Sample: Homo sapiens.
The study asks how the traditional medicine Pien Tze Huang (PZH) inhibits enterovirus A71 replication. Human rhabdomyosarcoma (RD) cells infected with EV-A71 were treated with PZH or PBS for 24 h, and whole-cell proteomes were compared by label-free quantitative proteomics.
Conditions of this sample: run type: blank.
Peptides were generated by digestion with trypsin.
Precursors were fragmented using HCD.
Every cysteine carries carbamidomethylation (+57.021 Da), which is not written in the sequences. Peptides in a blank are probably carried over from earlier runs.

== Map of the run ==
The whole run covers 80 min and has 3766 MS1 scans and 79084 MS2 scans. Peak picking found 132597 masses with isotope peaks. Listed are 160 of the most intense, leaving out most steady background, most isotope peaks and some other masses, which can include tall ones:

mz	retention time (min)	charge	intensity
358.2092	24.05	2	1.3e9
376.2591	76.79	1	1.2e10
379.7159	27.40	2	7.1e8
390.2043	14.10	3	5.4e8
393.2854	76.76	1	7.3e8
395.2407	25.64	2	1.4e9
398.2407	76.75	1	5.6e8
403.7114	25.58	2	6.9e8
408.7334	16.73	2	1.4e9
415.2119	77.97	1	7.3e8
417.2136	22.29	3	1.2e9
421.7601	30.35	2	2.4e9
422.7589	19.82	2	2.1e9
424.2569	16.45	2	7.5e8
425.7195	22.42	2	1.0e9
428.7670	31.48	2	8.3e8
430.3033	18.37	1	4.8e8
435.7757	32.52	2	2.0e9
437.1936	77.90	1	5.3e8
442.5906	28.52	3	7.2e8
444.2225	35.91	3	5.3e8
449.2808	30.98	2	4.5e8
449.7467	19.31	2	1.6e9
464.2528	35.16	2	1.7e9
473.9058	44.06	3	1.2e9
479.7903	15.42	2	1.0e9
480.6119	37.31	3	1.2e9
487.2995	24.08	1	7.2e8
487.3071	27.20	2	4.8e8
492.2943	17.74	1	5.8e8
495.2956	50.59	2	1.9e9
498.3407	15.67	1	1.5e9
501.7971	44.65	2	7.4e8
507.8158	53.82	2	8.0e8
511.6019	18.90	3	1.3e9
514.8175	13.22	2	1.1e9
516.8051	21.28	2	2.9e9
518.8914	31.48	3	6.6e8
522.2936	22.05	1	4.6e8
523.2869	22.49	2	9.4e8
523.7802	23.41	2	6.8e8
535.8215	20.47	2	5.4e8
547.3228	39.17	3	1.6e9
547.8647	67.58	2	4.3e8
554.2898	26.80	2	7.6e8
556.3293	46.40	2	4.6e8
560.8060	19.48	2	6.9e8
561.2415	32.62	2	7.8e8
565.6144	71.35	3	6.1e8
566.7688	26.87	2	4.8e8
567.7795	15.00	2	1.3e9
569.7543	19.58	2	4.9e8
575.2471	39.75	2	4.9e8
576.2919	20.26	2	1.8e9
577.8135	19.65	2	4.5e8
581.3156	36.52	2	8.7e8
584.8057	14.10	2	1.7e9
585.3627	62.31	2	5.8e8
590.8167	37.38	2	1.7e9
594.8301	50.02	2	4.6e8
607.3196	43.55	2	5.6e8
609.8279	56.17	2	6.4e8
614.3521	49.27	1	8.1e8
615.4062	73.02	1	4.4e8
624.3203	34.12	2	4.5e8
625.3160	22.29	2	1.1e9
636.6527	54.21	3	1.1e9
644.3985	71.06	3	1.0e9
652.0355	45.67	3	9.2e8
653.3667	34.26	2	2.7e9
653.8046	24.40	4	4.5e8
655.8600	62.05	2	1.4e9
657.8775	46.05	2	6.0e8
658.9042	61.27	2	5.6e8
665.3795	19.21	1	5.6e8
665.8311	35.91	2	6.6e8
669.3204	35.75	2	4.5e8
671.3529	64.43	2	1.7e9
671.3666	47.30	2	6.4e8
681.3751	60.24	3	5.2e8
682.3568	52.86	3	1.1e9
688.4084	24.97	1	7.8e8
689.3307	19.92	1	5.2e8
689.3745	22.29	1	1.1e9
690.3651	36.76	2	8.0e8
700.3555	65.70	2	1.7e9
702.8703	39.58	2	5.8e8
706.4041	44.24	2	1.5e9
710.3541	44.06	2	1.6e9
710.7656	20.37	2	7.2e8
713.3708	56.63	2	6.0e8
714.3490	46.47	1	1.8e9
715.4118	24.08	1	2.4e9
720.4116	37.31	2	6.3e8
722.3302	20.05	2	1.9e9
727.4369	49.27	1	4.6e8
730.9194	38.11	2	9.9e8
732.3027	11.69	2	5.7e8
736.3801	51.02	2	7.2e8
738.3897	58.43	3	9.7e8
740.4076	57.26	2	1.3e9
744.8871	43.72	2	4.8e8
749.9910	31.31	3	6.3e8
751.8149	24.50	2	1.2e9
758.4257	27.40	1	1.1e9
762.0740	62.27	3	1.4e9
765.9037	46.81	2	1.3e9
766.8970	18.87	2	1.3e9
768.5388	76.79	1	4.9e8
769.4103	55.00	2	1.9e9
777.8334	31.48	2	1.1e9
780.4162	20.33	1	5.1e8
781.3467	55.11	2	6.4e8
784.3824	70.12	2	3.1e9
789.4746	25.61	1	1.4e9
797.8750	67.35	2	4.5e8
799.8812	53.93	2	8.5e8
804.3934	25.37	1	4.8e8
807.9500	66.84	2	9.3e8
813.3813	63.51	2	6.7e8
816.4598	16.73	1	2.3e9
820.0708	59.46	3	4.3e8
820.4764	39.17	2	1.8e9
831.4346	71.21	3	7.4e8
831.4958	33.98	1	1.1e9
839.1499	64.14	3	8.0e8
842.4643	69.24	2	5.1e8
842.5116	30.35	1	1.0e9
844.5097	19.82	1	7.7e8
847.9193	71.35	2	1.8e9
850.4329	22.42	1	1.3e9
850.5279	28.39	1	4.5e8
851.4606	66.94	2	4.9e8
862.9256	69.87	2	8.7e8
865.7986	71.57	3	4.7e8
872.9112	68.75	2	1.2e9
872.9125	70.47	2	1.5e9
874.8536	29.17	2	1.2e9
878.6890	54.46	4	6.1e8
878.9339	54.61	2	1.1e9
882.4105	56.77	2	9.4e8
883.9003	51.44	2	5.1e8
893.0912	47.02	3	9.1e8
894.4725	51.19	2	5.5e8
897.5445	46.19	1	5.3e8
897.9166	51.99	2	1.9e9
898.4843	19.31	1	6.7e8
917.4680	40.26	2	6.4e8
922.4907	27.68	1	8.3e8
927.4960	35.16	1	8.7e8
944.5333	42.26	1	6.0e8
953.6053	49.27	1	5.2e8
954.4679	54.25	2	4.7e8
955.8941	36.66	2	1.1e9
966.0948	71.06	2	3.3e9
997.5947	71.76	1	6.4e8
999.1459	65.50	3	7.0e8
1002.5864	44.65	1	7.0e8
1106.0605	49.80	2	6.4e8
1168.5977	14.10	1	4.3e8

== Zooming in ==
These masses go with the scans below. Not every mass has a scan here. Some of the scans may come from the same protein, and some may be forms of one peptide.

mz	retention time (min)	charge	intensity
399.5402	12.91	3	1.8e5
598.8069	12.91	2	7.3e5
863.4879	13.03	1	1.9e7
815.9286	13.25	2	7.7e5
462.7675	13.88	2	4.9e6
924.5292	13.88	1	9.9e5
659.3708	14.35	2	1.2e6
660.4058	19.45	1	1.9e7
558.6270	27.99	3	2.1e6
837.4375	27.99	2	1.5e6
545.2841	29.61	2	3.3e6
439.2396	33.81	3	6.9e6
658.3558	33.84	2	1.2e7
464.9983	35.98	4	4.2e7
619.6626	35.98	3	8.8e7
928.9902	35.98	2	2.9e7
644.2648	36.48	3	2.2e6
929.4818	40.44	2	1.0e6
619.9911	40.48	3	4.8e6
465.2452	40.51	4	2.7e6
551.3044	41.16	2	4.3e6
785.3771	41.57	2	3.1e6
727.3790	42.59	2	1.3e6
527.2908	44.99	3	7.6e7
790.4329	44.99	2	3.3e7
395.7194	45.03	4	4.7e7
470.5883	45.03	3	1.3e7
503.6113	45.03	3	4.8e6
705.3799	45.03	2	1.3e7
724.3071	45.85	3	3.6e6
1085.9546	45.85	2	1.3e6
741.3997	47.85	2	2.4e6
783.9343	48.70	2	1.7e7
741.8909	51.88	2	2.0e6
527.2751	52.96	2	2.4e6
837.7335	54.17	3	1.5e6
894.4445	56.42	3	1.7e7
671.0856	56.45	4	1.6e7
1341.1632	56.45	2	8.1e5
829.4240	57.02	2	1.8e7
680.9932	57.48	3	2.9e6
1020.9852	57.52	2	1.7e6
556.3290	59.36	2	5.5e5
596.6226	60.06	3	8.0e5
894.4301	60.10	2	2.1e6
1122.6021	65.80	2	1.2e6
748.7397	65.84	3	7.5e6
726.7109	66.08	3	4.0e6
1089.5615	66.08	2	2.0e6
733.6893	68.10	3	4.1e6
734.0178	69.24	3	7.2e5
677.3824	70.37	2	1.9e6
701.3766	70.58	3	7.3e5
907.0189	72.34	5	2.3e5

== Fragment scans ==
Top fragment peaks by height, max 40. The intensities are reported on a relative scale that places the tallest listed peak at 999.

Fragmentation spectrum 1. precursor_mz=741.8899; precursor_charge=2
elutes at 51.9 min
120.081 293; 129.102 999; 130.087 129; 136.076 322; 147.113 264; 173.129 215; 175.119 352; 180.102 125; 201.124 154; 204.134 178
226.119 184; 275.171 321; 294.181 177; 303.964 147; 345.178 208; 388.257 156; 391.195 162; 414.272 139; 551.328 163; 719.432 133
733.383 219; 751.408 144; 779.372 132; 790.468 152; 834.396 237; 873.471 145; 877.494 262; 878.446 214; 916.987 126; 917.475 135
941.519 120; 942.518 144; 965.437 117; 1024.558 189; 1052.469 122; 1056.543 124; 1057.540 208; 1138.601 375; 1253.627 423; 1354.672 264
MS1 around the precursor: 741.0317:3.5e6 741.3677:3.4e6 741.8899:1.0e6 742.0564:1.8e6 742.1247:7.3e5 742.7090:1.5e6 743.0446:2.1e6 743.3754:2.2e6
Call: KTN[+0.9840]NFSAFLANVR
How sure: very likely, 95%
Matched peaks: immonium F (120.08), y(1) (175.12), b(3) (345.18), precursor-NH3²⁺ (733.38), y(7) (790.47), y(8) (877.49), y(9) (1024.56), y(10) (1138.60), y(11) (1253.63), y(12) (1354.67)

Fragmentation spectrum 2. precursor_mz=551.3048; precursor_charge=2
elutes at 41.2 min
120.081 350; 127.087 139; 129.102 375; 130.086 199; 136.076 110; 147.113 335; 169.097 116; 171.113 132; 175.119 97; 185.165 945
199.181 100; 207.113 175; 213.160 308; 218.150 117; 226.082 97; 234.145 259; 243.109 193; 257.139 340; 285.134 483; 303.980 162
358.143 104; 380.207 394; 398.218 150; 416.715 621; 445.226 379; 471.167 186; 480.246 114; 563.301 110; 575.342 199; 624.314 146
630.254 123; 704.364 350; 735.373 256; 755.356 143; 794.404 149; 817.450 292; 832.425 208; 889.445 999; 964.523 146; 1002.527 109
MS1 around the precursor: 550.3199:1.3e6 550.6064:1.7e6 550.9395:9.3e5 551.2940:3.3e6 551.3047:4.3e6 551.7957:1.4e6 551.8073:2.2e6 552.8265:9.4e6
Call: VLGPCSDILK
How sure: near certain, 99%
Matched peaks: y(1)-H2O (129.10), y(1)-NH3 (130.09), y(1) (147.11), internal-LG (171.11), a(2) (185.17), b(2) (213.16), y(7)²⁺ (416.72), y(8)²⁺ (445.23), y(5) (575.34), y(6) (735.37), y(7) (832.43), y(8) (889.45), y(9) (1002.53)

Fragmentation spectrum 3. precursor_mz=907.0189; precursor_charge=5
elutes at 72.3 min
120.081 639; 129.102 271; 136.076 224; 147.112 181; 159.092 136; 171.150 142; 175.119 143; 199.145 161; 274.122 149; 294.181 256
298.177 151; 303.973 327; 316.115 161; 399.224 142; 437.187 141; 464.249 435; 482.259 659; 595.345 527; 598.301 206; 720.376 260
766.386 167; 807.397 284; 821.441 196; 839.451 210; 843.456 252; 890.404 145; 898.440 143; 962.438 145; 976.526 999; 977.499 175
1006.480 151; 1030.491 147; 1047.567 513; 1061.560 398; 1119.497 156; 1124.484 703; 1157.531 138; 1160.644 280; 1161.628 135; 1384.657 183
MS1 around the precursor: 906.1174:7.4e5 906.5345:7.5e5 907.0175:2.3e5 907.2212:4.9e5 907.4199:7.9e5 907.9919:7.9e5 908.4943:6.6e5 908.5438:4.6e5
Call: KVLDVSNSFAVPFDEDDKDDSVWFLDHDYLENMYGMFK
How sure: toss-up, 60%
Matched peaks: immonium F (120.08), y(1)-H2O (129.10), immonium Y (136.08), y(1) (147.11), immonium W (159.09), y(2) (294.18), y(7)-NH3²⁺ (437.19), b(8) (843.46), y(7) (890.40), b(10) (1061.56), y(27)³⁺ (1124.48), b(11) (1160.64)
Likely interfering peptide: DTPVELLAPLPPYFSR (2+), giving y(1) (175.12), y(6) (766.39), b(8) (839.45), y(8) (976.53), y(9) (1047.57)

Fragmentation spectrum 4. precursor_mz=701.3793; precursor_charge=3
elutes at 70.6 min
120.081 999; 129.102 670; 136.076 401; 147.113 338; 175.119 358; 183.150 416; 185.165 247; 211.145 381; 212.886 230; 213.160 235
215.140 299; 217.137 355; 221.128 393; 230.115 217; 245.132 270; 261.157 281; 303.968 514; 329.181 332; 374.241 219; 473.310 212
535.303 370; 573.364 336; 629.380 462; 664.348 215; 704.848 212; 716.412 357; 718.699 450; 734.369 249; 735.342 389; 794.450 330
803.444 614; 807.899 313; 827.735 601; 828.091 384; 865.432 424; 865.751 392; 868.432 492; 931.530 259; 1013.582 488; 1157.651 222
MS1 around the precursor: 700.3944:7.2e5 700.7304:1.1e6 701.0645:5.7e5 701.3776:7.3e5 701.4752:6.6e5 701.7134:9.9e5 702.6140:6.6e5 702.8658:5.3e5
Call: unknown

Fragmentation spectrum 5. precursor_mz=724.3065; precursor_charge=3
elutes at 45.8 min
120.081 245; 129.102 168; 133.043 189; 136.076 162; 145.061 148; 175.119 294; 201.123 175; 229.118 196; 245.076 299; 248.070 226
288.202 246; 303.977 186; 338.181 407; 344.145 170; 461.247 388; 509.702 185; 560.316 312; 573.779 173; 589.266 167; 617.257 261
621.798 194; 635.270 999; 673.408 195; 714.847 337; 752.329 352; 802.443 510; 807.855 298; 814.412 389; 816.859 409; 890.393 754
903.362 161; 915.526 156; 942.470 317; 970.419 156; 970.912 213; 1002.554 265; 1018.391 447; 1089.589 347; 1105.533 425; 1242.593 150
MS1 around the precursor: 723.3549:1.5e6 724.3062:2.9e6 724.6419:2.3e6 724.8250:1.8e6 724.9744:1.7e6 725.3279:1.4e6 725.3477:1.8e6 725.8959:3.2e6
Call: GSSCFECTHYQSFLEYR
How sure: near certain, 99%
Matched peaks: immonium F (120.08), immonium C(cam) (133.04), immonium Y (136.08), b(2) (145.06), y(1) (175.12), internal-SC (248.07), y(2) (338.18), y(9)²⁺ (621.80), y(11)²⁺ (752.33), y(12)-H2O²⁺ (807.86), y(6) (814.41), y(12)²⁺ (816.86), y(13)²⁺ (890.39), y(7) (942.47), y(14)²⁺ (970.42), y(14)²⁺ iso1 (970.91), y(8) (1105.53), y(9) (1242.59)

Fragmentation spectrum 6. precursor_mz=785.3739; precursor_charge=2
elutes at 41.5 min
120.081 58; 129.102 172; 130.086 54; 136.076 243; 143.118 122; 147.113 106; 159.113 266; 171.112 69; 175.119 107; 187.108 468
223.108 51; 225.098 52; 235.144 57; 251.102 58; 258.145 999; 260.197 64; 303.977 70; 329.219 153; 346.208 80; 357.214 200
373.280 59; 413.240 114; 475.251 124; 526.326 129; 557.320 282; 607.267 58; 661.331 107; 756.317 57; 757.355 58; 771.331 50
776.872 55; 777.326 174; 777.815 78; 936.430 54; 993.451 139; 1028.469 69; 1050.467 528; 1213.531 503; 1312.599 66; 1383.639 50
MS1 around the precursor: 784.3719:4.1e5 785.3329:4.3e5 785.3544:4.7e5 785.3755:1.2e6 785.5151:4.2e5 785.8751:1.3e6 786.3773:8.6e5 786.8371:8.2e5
Call: SVAVYGGGSMWEQAK
How sure: near certain, 99%
Matched peaks: y(1)-H2O (129.10), y(1)-NH3 (130.09), immonium Y (136.08), internal-VA-CO (143.12), y(1) (147.11), a(2) (159.11), internal-VA (171.11), b(2) (187.11), b(3) (258.15), a(4) (329.22), y(3) (346.21), b(4) (357.21), y(4) (475.25), y(11)²⁺ (607.27), y(5) (661.33), y(8) (936.43), y(9) (993.45), y(10) (1050.47), y(11) (1213.53), y(12) (1312.60), y(13) (1383.64)

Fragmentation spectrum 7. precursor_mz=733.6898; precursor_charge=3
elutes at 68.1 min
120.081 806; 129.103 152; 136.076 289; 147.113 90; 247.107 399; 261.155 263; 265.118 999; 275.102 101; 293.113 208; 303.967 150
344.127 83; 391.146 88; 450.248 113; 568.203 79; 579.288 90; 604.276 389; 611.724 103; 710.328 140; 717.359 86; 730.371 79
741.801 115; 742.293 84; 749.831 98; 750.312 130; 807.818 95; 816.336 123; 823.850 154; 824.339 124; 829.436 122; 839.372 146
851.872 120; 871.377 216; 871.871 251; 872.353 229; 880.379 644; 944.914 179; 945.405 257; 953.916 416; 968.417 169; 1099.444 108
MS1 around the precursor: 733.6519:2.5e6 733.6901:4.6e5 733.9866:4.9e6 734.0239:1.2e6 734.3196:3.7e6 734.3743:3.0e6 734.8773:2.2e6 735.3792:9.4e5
Call: KTLNASDVLSAMEEMEFQR
How sure: very likely, 90%
Matched peaks: immonium F (120.08), y(3) (450.25), y(4) (579.29), y(5) (710.33), b(7) (730.37), b(8) (829.44), y(6) (839.37), y(7) (968.42), y(8) (1099.44)

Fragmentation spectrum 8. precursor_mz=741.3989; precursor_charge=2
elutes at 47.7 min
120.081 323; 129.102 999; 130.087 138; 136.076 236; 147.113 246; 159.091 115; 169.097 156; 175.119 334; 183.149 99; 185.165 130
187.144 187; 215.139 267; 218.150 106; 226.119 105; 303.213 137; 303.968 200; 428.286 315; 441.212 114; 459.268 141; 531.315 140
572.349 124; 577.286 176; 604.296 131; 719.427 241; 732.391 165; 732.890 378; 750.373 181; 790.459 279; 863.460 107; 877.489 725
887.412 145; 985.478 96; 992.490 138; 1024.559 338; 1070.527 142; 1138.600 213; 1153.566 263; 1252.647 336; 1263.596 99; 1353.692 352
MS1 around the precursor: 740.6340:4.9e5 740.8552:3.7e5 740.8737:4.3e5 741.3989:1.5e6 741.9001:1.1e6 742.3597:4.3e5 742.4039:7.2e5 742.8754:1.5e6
Compared with scan 1, this peptide measures about 0.98 Da lighter. Recurring here: scan 1's y(1), y(7), y(8), y(9) and y(10). Shifted by that mass: that scan's y(11) to 1252.65, y(12) to 1353.69.
Call: KTNNFSAFLANVR
How sure: near certain, 99%
Matched peaks: immonium F (120.08), y(1) (175.12), b(4)-NH3 (441.21), y(4) (459.27), y(5) (572.35), y(6) (719.43), precursor-H2O²⁺ (732.39), precursor-NH3²⁺ (732.89), y(7) (790.46), y(8) (877.49), y(9) (1024.56), y(10) (1138.60), y(11) (1252.65), y(12) (1353.69)

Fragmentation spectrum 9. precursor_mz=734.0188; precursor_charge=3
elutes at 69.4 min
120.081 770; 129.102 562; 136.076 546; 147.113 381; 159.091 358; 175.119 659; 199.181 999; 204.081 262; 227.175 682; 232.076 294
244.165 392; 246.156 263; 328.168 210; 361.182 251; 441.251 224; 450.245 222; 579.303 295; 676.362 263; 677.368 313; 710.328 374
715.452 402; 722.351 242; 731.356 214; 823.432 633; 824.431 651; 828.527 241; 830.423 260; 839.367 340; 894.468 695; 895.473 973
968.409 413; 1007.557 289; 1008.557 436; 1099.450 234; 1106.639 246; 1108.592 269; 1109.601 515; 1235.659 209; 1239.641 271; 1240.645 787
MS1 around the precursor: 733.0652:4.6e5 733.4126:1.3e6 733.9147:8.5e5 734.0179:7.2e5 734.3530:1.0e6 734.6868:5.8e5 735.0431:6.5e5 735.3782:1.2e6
Compared with scan 7, this peptide measures about 0.99 Da heavier. Recurring here: that scan's y(3), y(5), y(6), y(7) and y(8). Shifted by that mass: that scan's b(7) to 731.36, b(8) to 830.42.
Call: KTLN[+0.9840]ASDVLSAMEEMEFQR
How sure: likely, 80%
Matched peaks: immonium F (120.08), y(1) (175.12), y(3) (450.25), y(5) (710.33), b(7) (731.36), b(8) (830.42), y(6) (839.37), y(7) (968.41), y(8) (1099.45)

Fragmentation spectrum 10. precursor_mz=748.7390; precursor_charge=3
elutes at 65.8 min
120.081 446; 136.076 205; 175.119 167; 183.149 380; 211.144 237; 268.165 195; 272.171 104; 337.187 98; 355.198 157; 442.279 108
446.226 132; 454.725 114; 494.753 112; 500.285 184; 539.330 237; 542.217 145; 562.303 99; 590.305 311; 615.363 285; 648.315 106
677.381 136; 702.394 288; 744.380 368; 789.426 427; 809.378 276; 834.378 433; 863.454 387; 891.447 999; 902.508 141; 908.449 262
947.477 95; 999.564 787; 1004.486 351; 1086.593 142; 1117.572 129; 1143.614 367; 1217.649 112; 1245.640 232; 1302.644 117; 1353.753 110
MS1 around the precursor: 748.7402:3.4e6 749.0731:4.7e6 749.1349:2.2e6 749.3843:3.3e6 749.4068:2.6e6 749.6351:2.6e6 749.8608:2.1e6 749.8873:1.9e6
Call: RTFGGAPGFPLGSPLSSPVFPR
How sure: near certain, 99%
Matched peaks: immonium F (120.08), y(1) (175.12), internal-PL-CO (183.15), internal-PL (211.14), internal-PLG (268.17), y(2) (272.17), internal-PLGS (355.20), b(9)²⁺ (446.23), b(10)²⁺ (494.75), y(9)²⁺ (500.29), b(6) (590.31), y(5) (615.36), y(13)²⁺ (677.38), y(6) (702.39), b(8) (744.38), y(7) (789.43), a(9) (863.45), b(9) (891.45), y(8) (902.51), y(9) (999.56), y(10) (1086.59), y(11) (1143.61), a(13) (1217.65), b(13) (1245.64), y(13) (1353.75)
Likely interfering peptide: SHSTEPGLVLTLGQGDVGQLGLGENVMER (4+), giving b(5) (542.22), y(5) (648.32), b(8) (809.38), y(7) (834.38), b(9) (908.45), y(9) (1004.49), y(10) (1117.57), y(12) (1302.64)

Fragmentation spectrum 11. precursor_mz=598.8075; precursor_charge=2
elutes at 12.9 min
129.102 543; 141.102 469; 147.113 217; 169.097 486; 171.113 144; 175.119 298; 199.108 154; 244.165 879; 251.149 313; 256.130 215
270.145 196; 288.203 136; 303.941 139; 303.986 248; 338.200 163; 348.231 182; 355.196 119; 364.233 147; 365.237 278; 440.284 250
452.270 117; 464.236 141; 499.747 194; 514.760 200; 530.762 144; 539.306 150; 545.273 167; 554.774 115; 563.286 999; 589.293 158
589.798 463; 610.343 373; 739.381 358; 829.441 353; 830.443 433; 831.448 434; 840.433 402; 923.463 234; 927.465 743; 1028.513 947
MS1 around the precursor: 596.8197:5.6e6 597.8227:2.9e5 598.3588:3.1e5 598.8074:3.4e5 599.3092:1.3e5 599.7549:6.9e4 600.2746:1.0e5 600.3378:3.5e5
Call: APTSTEANHIR
How sure: near certain, 99%
Matched peaks: a(2) (141.10), b(2) (169.10), internal-PT-CO (171.11), y(1) (175.12), internal-PT (199.11), internal-HI (251.15), b(3) (270.15), y(2) (288.20), y(8)²⁺ (464.24), y(9)²⁺ (514.76), y(4) (539.31), y(10)-NH3²⁺ (554.77), y(10)²⁺ (563.29), precursor-H2O²⁺ (589.80), y(5) (610.34), y(6) (739.38), y(7) (840.43), y(8) (927.47), y(9) (1028.51)

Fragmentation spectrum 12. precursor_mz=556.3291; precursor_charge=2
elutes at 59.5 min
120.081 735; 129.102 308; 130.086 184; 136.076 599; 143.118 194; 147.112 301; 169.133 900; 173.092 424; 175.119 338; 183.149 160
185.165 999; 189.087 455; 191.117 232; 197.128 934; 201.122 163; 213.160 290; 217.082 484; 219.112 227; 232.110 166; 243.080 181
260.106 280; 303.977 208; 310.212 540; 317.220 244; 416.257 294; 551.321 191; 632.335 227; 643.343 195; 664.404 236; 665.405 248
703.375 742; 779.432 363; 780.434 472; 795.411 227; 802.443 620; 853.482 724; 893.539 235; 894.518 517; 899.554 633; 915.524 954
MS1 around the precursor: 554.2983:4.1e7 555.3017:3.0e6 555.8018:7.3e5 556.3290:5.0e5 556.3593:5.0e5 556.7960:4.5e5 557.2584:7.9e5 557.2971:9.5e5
Call: PVLVATDVAAR
How sure: near certain, 99%
Matched peaks: a(2) (169.13), y(1) (175.12), b(2) (197.13), b(3) (310.21), y(4) (416.26), y(6) (632.34), y(7) (703.38), y(8) (802.44), y(9) (915.52)

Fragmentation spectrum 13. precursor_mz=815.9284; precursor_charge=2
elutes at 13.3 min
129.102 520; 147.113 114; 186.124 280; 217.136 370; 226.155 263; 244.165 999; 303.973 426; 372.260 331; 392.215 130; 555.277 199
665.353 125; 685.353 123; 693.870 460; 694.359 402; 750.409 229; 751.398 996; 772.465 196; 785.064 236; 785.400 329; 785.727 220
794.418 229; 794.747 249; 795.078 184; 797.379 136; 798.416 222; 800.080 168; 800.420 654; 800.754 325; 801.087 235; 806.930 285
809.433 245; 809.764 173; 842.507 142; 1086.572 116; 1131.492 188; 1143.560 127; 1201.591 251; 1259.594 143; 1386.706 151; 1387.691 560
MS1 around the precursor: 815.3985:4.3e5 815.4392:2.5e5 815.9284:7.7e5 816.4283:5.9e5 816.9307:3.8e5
Call: MLGKDEDENVKKPK
How sure: near certain, 99%
Matched peaks: y(1)-H2O (129.10), y(1) (147.11), internal-GK (186.12), a(2) (217.14), y(2)-H2O (226.16), y(2) (244.17), y(3) (372.26), y(11)²⁺ (665.35), b(12)-H2O²⁺ (685.35), y(12)²⁺ (693.87), b(12)²⁺ (694.36), y(13)²⁺ (750.41), precursor-H2O²⁺ (806.93), y(7) (842.51), y(9) (1086.57), b(10) (1131.49), y(10) (1201.59), b(11) (1259.59), y(12) (1386.71), b(12) (1387.69)

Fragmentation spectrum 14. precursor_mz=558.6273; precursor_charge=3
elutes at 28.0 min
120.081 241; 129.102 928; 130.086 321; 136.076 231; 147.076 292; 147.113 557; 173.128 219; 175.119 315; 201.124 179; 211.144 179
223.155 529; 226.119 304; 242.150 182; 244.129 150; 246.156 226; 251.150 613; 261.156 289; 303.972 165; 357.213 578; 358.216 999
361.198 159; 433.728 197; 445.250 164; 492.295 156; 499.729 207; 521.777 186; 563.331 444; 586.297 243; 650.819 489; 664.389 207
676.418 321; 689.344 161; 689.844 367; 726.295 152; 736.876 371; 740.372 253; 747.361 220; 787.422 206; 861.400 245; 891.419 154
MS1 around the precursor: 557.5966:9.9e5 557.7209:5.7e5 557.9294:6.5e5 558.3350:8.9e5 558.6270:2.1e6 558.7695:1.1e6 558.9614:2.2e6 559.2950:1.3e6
Call: FLLEEPMPFFYLK
How sure: very likely, 90%
Matched peaks: immonium F (120.08), y(1)-H2O (129.10), y(1)-NH3 (130.09), immonium Y (136.08), y(1) (147.11), b(2) (261.16), y(8)²⁺ (521.78), y(9)²⁺ (586.30), y(10)²⁺ (650.82)

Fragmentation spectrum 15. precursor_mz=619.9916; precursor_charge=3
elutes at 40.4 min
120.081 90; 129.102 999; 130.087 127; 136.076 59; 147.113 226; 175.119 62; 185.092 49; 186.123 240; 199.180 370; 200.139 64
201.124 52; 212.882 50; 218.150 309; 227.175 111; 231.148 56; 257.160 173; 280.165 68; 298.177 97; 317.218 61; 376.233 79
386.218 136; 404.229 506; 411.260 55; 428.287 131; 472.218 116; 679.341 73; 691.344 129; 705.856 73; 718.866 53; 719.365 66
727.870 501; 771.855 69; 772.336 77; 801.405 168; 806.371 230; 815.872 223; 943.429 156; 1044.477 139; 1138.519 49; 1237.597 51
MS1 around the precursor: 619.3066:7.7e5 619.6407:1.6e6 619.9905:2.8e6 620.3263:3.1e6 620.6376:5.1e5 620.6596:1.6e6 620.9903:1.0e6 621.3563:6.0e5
Call: AGKFPSLLTHN[+0.9840]ENMVAK
How sure: very likely, 95%
Matched peaks: b(3)-H2O²⁺ (120.08), y(1)-H2O (129.10), y(1)-NH3 (130.09), y(1) (147.11), internal-PS (185.09), internal-GK (186.12), internal-LL-CO (199.18), y(2)-H2O (200.14), y(2)-NH3 (201.12), y(2) (218.15), internal-LL (227.18), b(3) (257.16), internal-PSL-H2O (280.17), internal-PSL (298.18), y(3) (317.22), a(4) (376.23), b(4)-H2O (386.22), b(4) (404.23), internal-PSLL (411.26), y(8)²⁺ (472.22), y(12)²⁺ (679.34), y(6) (691.34), b(13)²⁺ (705.86), y(13)-H2O²⁺ (718.87), y(13)-H2O²⁺ iso1 (719.37), y(13)²⁺ (727.87), y(14)²⁺ (801.41), y(7) (806.37), y(8) (943.43), y(9) (1044.48)

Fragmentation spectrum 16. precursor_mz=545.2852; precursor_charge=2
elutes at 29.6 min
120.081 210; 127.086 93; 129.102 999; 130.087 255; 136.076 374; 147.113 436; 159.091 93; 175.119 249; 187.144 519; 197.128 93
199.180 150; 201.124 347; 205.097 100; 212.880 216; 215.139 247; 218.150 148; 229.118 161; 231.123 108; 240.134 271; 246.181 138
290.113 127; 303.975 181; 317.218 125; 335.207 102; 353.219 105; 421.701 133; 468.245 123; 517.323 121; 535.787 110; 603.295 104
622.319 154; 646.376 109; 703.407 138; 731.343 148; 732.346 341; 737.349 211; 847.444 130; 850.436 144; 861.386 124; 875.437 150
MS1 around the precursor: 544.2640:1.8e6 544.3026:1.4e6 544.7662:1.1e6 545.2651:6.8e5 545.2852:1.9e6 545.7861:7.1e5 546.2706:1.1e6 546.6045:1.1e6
Call: [-17.0265]-QKLDAEFQK
How sure: near certain, 99%
Matched peaks: immonium F (120.08), y(1)-H2O (129.10), y(1)-NH3 (130.09), y(1) (147.11), b(2) (240.13), b(3)-H2O (335.21), b(3) (353.22), b(4) (468.25), y(5) (622.32), y(6) (737.35), y(7) (850.44)

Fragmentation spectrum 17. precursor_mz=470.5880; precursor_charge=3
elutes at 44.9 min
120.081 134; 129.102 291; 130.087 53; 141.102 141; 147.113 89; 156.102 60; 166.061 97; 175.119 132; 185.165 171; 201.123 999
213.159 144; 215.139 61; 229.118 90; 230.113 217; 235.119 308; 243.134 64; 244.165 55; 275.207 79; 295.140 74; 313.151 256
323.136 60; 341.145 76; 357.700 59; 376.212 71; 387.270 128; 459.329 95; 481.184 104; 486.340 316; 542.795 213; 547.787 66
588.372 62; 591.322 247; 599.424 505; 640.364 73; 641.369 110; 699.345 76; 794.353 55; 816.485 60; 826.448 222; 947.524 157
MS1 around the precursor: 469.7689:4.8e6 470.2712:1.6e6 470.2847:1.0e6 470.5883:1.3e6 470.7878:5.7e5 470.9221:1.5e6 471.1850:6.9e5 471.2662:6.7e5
Call: DIPHMDIEALKK
How sure: near certain, 99%
Matched peaks: y(1)-H2O (129.10), y(1)-NH3 (130.09), y(1) (147.11), a(2) (201.12), b(2) (229.12), y(2) (275.21), y(4) (459.33), internal-PHMD (481.18), y(9)²⁺ (542.80), y(5) (588.37), y(10)²⁺ (591.32), y(7) (816.49), y(8) (947.52)

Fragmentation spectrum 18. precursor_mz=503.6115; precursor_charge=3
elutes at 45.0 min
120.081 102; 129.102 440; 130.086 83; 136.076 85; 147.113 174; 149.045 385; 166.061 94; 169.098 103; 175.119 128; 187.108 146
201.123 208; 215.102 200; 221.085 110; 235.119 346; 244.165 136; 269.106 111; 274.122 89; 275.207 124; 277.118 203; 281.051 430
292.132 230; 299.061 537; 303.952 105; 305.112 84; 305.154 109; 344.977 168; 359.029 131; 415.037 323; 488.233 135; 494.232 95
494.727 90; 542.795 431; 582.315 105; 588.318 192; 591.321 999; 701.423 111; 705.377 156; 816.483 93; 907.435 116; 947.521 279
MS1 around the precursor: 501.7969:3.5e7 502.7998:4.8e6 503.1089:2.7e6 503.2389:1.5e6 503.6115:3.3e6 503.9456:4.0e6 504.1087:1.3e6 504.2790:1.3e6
Relative to scan 17, this peptide measures about 99.07 Da heavier. The two peak together, so the shorter may have broken off the longer in the ion source. Recurring here: that scan's y(1), y(2), y(7), y(8), y(9)²⁺ and y(10)²⁺.
Call: VDIPHMDIEALKK
How sure: near certain, 99%
Matched peaks: y(1)-H2O (129.10), y(1)-NH3 (130.09), y(1) (147.11), a(2) (187.11), b(2) (215.10), y(2) (275.21), y(9)²⁺ (542.80), y(10)-H2O²⁺ (582.32), y(10)²⁺ (591.32), y(12)²⁺ (705.38), y(7) (816.48), y(8) (947.52)

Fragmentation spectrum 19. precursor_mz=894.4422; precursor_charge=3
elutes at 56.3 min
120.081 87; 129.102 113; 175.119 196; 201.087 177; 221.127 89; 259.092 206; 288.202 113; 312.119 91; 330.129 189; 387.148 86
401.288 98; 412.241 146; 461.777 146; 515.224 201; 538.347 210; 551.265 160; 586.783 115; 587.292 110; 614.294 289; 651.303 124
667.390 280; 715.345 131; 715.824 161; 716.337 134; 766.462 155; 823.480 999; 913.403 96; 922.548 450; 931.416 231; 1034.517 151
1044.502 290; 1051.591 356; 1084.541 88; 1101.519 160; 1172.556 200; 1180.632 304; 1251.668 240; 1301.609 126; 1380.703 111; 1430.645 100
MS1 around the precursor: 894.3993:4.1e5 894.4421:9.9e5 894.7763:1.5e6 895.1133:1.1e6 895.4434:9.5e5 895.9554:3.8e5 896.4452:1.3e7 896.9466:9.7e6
Call: TFEHVTSEIGAEEAEEVGVEHLLR
How sure: near certain, 99%
Matched peaks: immonium F (120.08), y(1) (175.12), internal-AE (201.09), a(2) (221.13), internal-EE (259.09), y(2) (288.20), internal-AEE-H2O (312.12), internal-AEE (330.13), internal-GAEE (387.15), y(3) (401.29), y(7)²⁺ (412.24), y(8)²⁺ (461.78), b(4) (515.22), y(4) (538.35), b(10)²⁺ (551.27), b(11)²⁺ (586.78), b(5) (614.29), b(12)²⁺ (651.30), y(5) (667.39), b(6) (715.35), b(13)²⁺ (715.82), y(6) (766.46), y(7) (823.48), b(8)-H2O (913.40), y(8) (922.55), b(8) (931.42), y(19)²⁺ (1034.52), b(9) (1044.50), y(9) (1051.59), b(10) (1101.52), b(11) (1172.56), y(10) (1180.63), y(11) (1251.67), b(12) (1301.61), y(12) (1380.70), b(13) (1430.65)

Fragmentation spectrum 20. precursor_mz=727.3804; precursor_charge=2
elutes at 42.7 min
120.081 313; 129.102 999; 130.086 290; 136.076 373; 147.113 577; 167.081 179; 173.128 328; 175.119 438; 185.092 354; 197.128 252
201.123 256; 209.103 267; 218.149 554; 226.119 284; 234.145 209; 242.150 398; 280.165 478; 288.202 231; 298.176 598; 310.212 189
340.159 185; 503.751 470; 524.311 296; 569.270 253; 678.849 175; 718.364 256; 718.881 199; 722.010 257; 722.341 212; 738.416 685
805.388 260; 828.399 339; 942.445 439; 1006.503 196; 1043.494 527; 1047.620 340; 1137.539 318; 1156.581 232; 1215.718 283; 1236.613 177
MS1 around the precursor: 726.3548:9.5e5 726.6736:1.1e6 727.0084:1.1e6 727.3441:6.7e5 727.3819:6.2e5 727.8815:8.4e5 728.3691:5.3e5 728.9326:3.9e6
Against scan 15, the neutral mass is about 404.21 Da lighter. Shared peaks include scan 15's y(1) and y(2). Shifted by that mass, divided by the ion's charge: that scan's b(13)²⁺ to 503.75 (b(9)²⁺ here).
Call: PSLLTHNENMVAK
How sure: near certain, 99%
Matched peaks: y(1)-H2O (129.10), y(1)-NH3 (130.09), y(1) (147.11), b(2)-H2O (167.08), b(2) (185.09), y(2)-NH3 (201.12), y(2) (218.15), b(3)-H2O (280.17), b(3) (298.18), b(9)²⁺ (503.75), b(10)²⁺ (569.27), y(12)²⁺ (678.85), y(7) (805.39), y(8) (942.45), b(9) (1006.50), y(9) (1043.49), b(10) (1137.54), y(10) (1156.58), b(11) (1236.61)

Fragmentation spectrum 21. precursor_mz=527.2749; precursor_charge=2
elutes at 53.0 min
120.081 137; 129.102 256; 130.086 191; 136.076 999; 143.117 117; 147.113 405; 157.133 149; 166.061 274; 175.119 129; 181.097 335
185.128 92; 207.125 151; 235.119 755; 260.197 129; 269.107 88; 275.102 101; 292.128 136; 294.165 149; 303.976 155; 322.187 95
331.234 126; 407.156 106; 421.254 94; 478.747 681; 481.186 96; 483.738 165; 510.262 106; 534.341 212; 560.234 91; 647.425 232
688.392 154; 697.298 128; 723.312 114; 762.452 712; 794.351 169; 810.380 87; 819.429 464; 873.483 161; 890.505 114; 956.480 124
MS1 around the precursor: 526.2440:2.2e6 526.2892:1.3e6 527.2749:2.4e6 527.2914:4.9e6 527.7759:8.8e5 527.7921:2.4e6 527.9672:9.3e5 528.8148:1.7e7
Call: PHMDIEALK
How sure: near certain, 99%
Matched peaks: y(1)-H2O (129.10), y(1)-NH3 (130.09), y(1) (147.11), a(2) (207.13), b(2) (235.12), y(2) (260.20), y(3) (331.23), y(8)²⁺ (478.75), b(4) (481.19), y(6) (688.39), b(6) (723.31), b(7) (794.35), y(7) (819.43), y(8) (956.48)

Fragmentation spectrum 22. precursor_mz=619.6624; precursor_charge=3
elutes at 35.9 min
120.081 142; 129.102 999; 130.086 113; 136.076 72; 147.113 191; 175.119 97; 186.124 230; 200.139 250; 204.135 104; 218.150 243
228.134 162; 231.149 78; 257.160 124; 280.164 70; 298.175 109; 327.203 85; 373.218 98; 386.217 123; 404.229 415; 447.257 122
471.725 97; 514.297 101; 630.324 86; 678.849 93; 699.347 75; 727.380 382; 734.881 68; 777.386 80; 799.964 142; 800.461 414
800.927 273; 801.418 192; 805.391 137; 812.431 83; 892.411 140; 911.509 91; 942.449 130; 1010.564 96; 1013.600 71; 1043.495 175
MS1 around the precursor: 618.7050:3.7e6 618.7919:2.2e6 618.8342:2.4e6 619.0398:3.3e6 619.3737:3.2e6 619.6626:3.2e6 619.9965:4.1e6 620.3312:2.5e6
Compared with scan 15, this peptide measures about 0.99 Da lighter. The peaks in common include that scan's b(3), b(4), y(1) and y(2). Moved by the same mass, divided by the ion's charge: scan 15's y(7) to 805.39, y(8) to 942.45, y(8)²⁺ to 471.73, y(9) to 1043.50, y(12)²⁺ to 678.85.
Call: AGKFPSLLTHNENMVAK
How sure: near certain, 99%
Matched peaks: b(3)-H2O²⁺ (120.08), y(1)-H2O (129.10), y(1)-NH3 (130.09), y(1) (147.11), y(2)-H2O (200.14), y(2) (218.15), b(3) (257.16), internal-PSL-H2O (280.16), internal-PSL (298.18), b(4)-H2O (386.22), b(4) (404.23), y(8)²⁺ (471.73), y(12)²⁺ (678.85), y(13)²⁺ (727.38), y(7) (805.39), y(8) (942.45), y(9) (1043.50)

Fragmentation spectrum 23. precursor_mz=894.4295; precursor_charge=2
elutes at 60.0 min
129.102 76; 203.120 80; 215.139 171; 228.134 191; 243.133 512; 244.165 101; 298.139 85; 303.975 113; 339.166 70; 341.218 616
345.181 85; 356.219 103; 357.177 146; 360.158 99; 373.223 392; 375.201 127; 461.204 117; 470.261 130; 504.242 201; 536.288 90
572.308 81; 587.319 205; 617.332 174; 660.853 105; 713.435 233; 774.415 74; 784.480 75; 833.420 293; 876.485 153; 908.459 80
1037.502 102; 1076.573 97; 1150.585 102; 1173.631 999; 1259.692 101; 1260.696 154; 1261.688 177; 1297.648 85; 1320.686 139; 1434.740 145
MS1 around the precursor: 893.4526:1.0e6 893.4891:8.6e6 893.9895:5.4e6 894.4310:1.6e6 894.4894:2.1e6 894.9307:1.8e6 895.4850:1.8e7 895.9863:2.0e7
Call: MVEMFLEYQNQISR
How sure: very likely, 90%
Matched peaks: a(2) (203.12), b(3) (360.16), y(5) (617.33), y(7) (908.46), y(8) (1037.50), y(9) (1150.59), y(10) (1297.65)

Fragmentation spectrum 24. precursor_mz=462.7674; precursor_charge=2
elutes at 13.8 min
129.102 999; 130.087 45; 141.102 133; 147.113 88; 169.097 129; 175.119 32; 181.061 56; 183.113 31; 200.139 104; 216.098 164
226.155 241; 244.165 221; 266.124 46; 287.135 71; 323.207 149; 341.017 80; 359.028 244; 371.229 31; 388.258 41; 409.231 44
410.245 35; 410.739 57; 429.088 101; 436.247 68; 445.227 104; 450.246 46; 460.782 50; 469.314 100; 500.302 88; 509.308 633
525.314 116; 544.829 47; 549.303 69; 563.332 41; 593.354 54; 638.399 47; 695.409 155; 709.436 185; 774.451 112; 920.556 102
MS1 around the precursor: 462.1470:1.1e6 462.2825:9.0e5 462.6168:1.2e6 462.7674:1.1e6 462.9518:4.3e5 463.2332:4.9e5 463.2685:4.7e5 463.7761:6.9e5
Call: SQAIHQLK
How sure: near certain, 99%
Matched peaks: y(1)-H2O (129.10), y(1)-NH3 (130.09), y(1) (147.11), b(2) (216.10), b(3) (287.14), y(3)-NH3 (371.23), y(3) (388.26), y(7)-NH3²⁺ (410.74), y(4) (525.31), y(5) (638.40), y(6) (709.44)

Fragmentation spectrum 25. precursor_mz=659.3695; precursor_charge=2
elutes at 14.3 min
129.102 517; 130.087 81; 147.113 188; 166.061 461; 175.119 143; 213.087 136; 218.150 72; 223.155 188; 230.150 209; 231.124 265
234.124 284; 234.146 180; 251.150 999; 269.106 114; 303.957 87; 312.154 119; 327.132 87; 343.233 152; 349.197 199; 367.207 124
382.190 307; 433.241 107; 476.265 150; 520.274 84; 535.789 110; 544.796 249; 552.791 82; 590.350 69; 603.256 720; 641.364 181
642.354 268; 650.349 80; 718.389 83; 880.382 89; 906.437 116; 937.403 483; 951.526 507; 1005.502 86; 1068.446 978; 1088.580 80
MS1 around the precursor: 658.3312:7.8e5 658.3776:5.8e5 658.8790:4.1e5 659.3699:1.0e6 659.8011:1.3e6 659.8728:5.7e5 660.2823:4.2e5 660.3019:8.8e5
Call: TKHPQLHIESK
How sure: near certain, 99%
Matched peaks: y(1)-H2O (129.10), y(1)-NH3 (130.09), y(1) (147.11), b(2) (230.15), y(2) (234.15), b(3)-H2O (349.20), b(3) (367.21), y(4) (476.27), y(9)-H2O²⁺ (535.79), y(9)²⁺ (544.80), internal-PQLHIE (718.39), y(8) (951.53), y(9) (1088.58)
Likely interfering peptide: IHMGSCAENTAK (2+), giving y(2) (218.15), b(2) (251.15), b(3) (382.19), y(4) (433.24), y(8) (880.38), y(9) (937.40), y(10) (1068.45)

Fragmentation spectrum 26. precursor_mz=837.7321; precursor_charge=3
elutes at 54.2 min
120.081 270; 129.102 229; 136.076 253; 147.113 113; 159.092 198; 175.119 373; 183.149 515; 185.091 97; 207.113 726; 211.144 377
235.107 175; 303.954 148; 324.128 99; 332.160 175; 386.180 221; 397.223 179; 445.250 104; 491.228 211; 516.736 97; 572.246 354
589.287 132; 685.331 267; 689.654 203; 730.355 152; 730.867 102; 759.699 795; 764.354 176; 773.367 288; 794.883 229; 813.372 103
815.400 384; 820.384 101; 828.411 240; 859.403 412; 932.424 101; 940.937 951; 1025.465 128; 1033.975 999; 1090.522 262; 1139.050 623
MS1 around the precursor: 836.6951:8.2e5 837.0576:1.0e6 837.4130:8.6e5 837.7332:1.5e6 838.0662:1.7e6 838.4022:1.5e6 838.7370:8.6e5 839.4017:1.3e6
Call: SFPLWYEEALKDEEERAQDR
How sure: very likely, 90%
Matched peaks: immonium F (120.08), immonium Y (136.08), immonium W (159.09), y(1) (175.12), internal-PL-CO (183.15), a(2) (207.11), internal-PL (211.14), b(2) (235.11), b(3) (332.16), internal-PLW (397.22), b(4) (445.25), y(8)²⁺ (516.74), y(12)²⁺ (730.36), y(18)³⁺ (759.70), y(13)²⁺ (794.88), y(14)²⁺ (859.40), y(15)-NH3²⁺ (932.42), y(15)²⁺ (940.94), y(16)-NH3²⁺ (1025.47), y(16)²⁺ (1033.98), y(17)²⁺ (1090.52), y(18)²⁺ (1139.05)

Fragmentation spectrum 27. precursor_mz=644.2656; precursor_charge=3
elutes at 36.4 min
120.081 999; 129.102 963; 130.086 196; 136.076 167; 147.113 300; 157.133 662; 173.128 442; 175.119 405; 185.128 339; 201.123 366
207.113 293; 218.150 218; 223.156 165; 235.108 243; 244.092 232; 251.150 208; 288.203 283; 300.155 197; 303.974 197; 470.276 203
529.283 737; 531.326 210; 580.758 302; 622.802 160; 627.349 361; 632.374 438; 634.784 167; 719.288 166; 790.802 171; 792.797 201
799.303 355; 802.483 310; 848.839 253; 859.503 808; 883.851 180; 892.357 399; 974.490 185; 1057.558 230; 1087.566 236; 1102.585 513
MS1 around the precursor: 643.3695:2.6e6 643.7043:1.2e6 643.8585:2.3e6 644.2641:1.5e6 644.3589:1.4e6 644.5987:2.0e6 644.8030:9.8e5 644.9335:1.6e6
Call: FSVCVLGDQQHCDEAK plus a calcium ion in place of two protons (+37.947 Da), site not determined
How sure: toss-up, 40%
Matched peaks: immonium F (120.08), y(1)-H2O (129.10), y(1)-NH3 (130.09), y(1) (147.11), y(2)-NH3 (201.12), a(2) (207.11), y(2) (218.15), b(2) (235.11), y(12)²⁺ (719.29), b(13)²⁺ (792.80), y(13)²⁺ (799.30), y(14)²⁺ (848.84), y(15)²⁺ (892.36)

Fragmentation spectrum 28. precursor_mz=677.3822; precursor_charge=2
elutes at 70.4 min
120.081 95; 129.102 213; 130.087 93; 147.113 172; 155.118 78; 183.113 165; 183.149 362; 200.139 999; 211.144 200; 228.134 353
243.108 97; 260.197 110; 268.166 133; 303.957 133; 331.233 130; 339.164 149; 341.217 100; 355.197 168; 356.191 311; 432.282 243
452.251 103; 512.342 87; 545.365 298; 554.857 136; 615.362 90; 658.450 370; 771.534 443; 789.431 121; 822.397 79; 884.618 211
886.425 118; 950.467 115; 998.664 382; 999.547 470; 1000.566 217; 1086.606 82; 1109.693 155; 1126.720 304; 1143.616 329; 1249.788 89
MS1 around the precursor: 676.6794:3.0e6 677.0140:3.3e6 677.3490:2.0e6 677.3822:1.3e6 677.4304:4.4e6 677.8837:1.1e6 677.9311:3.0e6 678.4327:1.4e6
Relative to scan 10, the neutral mass is about 890.45 Da lighter. The peaks in common include that scan's y(5), y(7), y(10) and y(11). Moved by the same mass: that scan's b(13) to 355.20 (b(4) here).
Call: PLGSPLSSPVFPR
How sure: near certain, 99%
Matched peaks: immonium F (120.08), a(2) (183.15), b(2) (211.14), b(3) (268.17), b(4) (355.20), b(5) (452.25), y(5) (615.36), y(7) (789.43), y(10) (1086.61), y(11) (1143.62)

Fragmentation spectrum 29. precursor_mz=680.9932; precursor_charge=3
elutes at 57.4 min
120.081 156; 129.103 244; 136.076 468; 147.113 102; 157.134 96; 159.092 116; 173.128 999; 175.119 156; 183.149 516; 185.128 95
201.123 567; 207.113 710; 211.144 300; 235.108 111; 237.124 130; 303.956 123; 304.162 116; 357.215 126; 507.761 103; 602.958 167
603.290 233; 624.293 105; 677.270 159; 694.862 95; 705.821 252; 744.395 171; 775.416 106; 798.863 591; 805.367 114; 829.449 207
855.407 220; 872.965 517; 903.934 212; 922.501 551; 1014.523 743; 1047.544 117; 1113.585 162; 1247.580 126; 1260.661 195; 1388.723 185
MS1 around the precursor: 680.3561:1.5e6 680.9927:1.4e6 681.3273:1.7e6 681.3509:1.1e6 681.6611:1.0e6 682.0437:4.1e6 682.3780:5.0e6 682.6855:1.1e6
Compared with scan 26, the neutral mass is about 470.22 Da lighter. Shared peaks include scan 26's b(2) and y(1). Shifted by that mass, divided by the ion's charge: scan 26's y(14)²⁺ to 624.29 (y(10)²⁺ here), y(15)²⁺ to 705.82 (y(11)²⁺ here), y(16)²⁺ to 798.86 (y(12)²⁺ here), y(17)²⁺ to 855.41 (y(13)²⁺ here), y(18)²⁺ to 903.93 (y(14)²⁺ here).
Call: SFPLWYEEALKDEEER
How sure: near certain, 99%
Matched peaks: immonium F (120.08), immonium Y (136.08), immonium W (159.09), y(1) (175.12), a(2) (207.11), b(2) (235.11), y(2) (304.16), internal-LKD (357.22), y(14)³⁺ (602.96), y(14)³⁺ iso1 (603.29), y(10)²⁺ (624.29), y(5) (677.27), y(11)²⁺ (705.82), y(12)²⁺ (798.86), y(6) (805.37), y(13)²⁺ (855.41), y(14)²⁺ (903.93), y(10) (1247.58)

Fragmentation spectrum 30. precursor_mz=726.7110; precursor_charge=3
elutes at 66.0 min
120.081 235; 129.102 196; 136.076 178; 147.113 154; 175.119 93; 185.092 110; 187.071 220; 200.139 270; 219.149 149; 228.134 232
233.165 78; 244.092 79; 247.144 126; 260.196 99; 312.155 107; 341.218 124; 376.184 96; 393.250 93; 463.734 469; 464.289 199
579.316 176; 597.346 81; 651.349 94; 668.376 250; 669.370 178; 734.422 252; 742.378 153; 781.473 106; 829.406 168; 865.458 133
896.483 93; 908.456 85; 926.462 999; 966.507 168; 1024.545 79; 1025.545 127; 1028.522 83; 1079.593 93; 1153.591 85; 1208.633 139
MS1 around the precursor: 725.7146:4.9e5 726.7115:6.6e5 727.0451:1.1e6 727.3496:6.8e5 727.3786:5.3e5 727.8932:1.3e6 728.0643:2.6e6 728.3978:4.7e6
Call: NIIQQAIDAGEVPSYN[+0.9840]AFVK
How sure: near certain, 99%
Matched peaks: immonium F (120.08), y(1)-H2O (129.10), immonium Y (136.08), y(1) (147.11), internal-PS (185.09), internal-DA (187.07), a(2) (200.14), internal-FV-CO (219.15), b(2) (228.13), internal-DAG (244.09), internal-FV (247.14), b(3) (341.22), y(3) (393.25), y(8)²⁺ (463.73), y(4) (464.29), y(5) (579.32), b(6)-NH3 (651.35), b(6) (668.38), y(6) (742.38), y(7) (829.41), b(8) (896.48), y(8)-H2O (908.46), y(8) (926.46), b(10) (1024.55), y(9) (1025.55), b(11) (1153.59)

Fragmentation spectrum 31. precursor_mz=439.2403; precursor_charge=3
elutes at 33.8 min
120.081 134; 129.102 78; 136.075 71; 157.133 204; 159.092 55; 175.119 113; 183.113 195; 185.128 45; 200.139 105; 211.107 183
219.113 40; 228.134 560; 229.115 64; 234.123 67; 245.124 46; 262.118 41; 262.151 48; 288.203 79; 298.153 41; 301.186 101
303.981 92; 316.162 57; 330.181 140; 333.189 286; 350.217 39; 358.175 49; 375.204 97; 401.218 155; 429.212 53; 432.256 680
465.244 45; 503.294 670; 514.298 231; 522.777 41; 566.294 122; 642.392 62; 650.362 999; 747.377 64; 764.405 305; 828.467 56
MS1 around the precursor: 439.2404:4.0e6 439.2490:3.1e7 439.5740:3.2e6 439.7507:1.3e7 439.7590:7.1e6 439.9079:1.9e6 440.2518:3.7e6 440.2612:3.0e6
Call: ALSSEWKPEIR
How sure: near certain, 99%
Matched peaks: a(2) (157.13), immonium W (159.09), y(1) (175.12), b(2) (185.13), y(2) (288.20), y(4) (514.30), y(8)²⁺ (522.78), y(9)²⁺ (566.29), y(5) (642.39), y(6) (828.47)
Likely interfering peptide: LNFAVASR (2+), giving b(2) (228.13), y(2) (262.15), y(3) (333.19), b(3) (375.20), y(4) (432.26), y(5) (503.29), y(6) (650.36), y(7) (764.41)

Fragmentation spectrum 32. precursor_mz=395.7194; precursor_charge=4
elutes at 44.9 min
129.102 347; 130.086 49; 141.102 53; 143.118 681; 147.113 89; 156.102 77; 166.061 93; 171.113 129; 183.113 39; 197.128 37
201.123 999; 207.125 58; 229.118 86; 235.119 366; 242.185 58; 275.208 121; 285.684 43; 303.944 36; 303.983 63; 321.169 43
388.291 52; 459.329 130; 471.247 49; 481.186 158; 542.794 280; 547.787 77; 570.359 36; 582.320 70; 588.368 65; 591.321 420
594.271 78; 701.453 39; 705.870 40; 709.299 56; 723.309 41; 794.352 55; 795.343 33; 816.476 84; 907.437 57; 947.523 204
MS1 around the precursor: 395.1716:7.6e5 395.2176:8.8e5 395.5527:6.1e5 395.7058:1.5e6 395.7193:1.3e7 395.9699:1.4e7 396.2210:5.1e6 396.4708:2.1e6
Relative to scan 18, this peptide measures about 71.04 Da heavier. The two peak together, so the shorter may have broken off the longer in the ion source. Recurring here: scan 18's y(1), y(2), y(7), y(8), y(9)²⁺ and y(10)²⁺.
Call: AVDIPHMDIEALKK
How sure: near certain, 99%
Matched peaks: y(1)-H2O (129.10), y(1)-NH3 (130.09), a(2) (143.12), y(1) (147.11), b(2) (171.11), internal-DI-CO (201.12), internal-PH-CO (207.13), internal-DI (229.12), internal-PH (235.12), internal-LK (242.19), y(2) (275.21), y(5)-H2O²⁺ (285.68), y(3) (388.29), y(4) (459.33), internal-PHMD (481.19), y(9)²⁺ (542.79), y(5)-H2O (570.36), y(10)-H2O²⁺ (582.32), y(5) (588.37), y(10)²⁺ (591.32), internal-PHMDI (594.27), y(6) (701.45), internal-PHMDIE (723.31), y(7) (816.48), y(8) (947.52)

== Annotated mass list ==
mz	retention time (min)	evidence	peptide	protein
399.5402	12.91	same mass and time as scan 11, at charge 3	APTSTEANHIR	NOP14
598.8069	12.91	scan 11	APTSTEANHIR	NOP14
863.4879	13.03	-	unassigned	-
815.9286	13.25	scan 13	MLGKDEDENVKKPK	NOP14
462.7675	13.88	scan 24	SQAIHQLK	KARS1
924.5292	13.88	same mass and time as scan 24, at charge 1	SQAIHQLK	KARS1
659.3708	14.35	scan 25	TKHPQLHIESK	CSNK1E (or a close relative)
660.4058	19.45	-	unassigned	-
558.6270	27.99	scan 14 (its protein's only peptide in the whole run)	FLLEEPMPFFYLK	LY6K (rests on one peptide)
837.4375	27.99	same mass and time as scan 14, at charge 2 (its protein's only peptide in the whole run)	FLLEEPMPFFYLK	LY6K (rests on one peptide)
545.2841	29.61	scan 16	[-17.0265]-QKLDAEFQK	PRKRIP1
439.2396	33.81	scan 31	ALSSEWKPEIR	NCAM1
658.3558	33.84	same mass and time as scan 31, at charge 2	ALSSEWKPEIR	NCAM1
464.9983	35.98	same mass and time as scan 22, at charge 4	AGKFPSLLTHNENMVAK	RPL10A
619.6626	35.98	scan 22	AGKFPSLLTHNENMVAK	RPL10A
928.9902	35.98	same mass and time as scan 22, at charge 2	AGKFPSLLTHNENMVAK	RPL10A
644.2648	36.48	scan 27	FSVCVLGDQQHCDEAK with a calcium ion in place of two protons (+37.947 Da); the site is not settled (only a guess)	RPL10A, if the peptide is right
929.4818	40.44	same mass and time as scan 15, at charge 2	AGKFPSLLTHN[+0.9840]ENMVAK	RPL10A
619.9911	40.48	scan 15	AGKFPSLLTHN[+0.9840]ENMVAK	RPL10A
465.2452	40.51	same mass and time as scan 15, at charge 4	AGKFPSLLTHN[+0.9840]ENMVAK	RPL10A
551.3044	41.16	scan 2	VLGPCSDILK	PRKAR1A
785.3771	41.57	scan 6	SVAVYGGGSMWEQAK	DDX42
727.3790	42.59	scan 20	PSLLTHNENMVAK	RPL10A
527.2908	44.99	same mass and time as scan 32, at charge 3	AVDIPHMDIEALKK	RPL10A
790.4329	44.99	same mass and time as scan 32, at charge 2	AVDIPHMDIEALKK	RPL10A
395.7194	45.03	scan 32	AVDIPHMDIEALKK	RPL10A
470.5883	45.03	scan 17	DIPHMDIEALKK	RPL10A
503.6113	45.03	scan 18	VDIPHMDIEALKK	RPL10A
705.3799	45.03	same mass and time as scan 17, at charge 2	DIPHMDIEALKK	RPL10A
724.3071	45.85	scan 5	GSSCFECTHYQSFLEYR	COMT
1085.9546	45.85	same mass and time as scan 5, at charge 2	GSSCFECTHYQSFLEYR	COMT
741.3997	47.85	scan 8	KTNNFSAFLANVR	SPC25
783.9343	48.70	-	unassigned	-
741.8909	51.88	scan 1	KTN[+0.9840]NFSAFLANVR	SPC25
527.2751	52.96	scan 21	PHMDIEALK	RPL10A
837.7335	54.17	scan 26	SFPLWYEEALKDEEERAQDR	MAGEA10
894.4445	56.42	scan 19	TFEHVTSEIGAEEAEEVGVEHLLR	PSMD7
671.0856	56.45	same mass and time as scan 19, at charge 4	TFEHVTSEIGAEEAEEVGVEHLLR	PSMD7
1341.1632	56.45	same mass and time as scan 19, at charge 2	TFEHVTSEIGAEEAEEVGVEHLLR	PSMD7
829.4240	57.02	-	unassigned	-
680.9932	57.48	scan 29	SFPLWYEEALKDEEER	MAGEA10
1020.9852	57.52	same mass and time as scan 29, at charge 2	SFPLWYEEALKDEEER	MAGEA10
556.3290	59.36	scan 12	PVLVATDVAAR	DDX42
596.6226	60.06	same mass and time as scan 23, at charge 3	MVEMFLEYQNQISR	SPC25
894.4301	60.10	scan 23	MVEMFLEYQNQISR	SPC25
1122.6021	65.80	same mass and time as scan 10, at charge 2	RTFGGAPGFPLGSPLSSPVFPR	DES
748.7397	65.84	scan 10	RTFGGAPGFPLGSPLSSPVFPR	DES
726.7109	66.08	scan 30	NIIQQAIDAGEVPSYN[+0.9840]AFVK	DNAJC9
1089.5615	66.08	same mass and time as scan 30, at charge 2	NIIQQAIDAGEVPSYN[+0.9840]AFVK	DNAJC9
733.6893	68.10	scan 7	KTLNASDVLSAMEEMEFQR	POLE3
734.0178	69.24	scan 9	KTLN[+0.9840]ASDVLSAMEEMEFQR (uncertain)	POLE3, if the peptide is right
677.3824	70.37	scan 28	PLGSPLSSPVFPR	DES
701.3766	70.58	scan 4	unassigned	-
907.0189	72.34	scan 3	KVLDVSNSFAVPFDEDDKDDSVWFLDHDYLENMYGMFK (uncertain)	PSMD7, if the peptide is right

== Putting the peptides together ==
- Scans 1, 8 and 23: 2 peptides of Kinetochore protein Spc25 (SPC25, Q9HBM1). These scans cover residues 57-70 and 203-215 of its 224 residues.
- Scans 6 and 12: 2 peptides of ATP-dependent RNA helicase DDX42 (DDX42, Q86XP3). These scans cover residues 357-371 and 550-560 of its 938 residues.
- Scans 10 and 28: 2 peptides of Desmin (DES, P17661). These scans cover residues 16-37 of its 470 residues.
- Scans 11 and 13: 2 peptides of Nucleolar protein 14 (NOP14, P78316). These scans cover residues 297-310 and 674-684 of its 857 residues.
- Scans 15, 17, 18, 20, 21, 22 and 32: 6 peptides of Large ribosomal subunit protein uL1 (RPL10A, P62906). These scans cover residues 79-92 and 131-147 of its 217 residues. Scan 27 may belong here too.
- Scans 26 and 29: 2 peptides of Melanoma-associated antigen 10 (MAGEA10, P43363). These scans cover residues 325-344 of its 369 residues.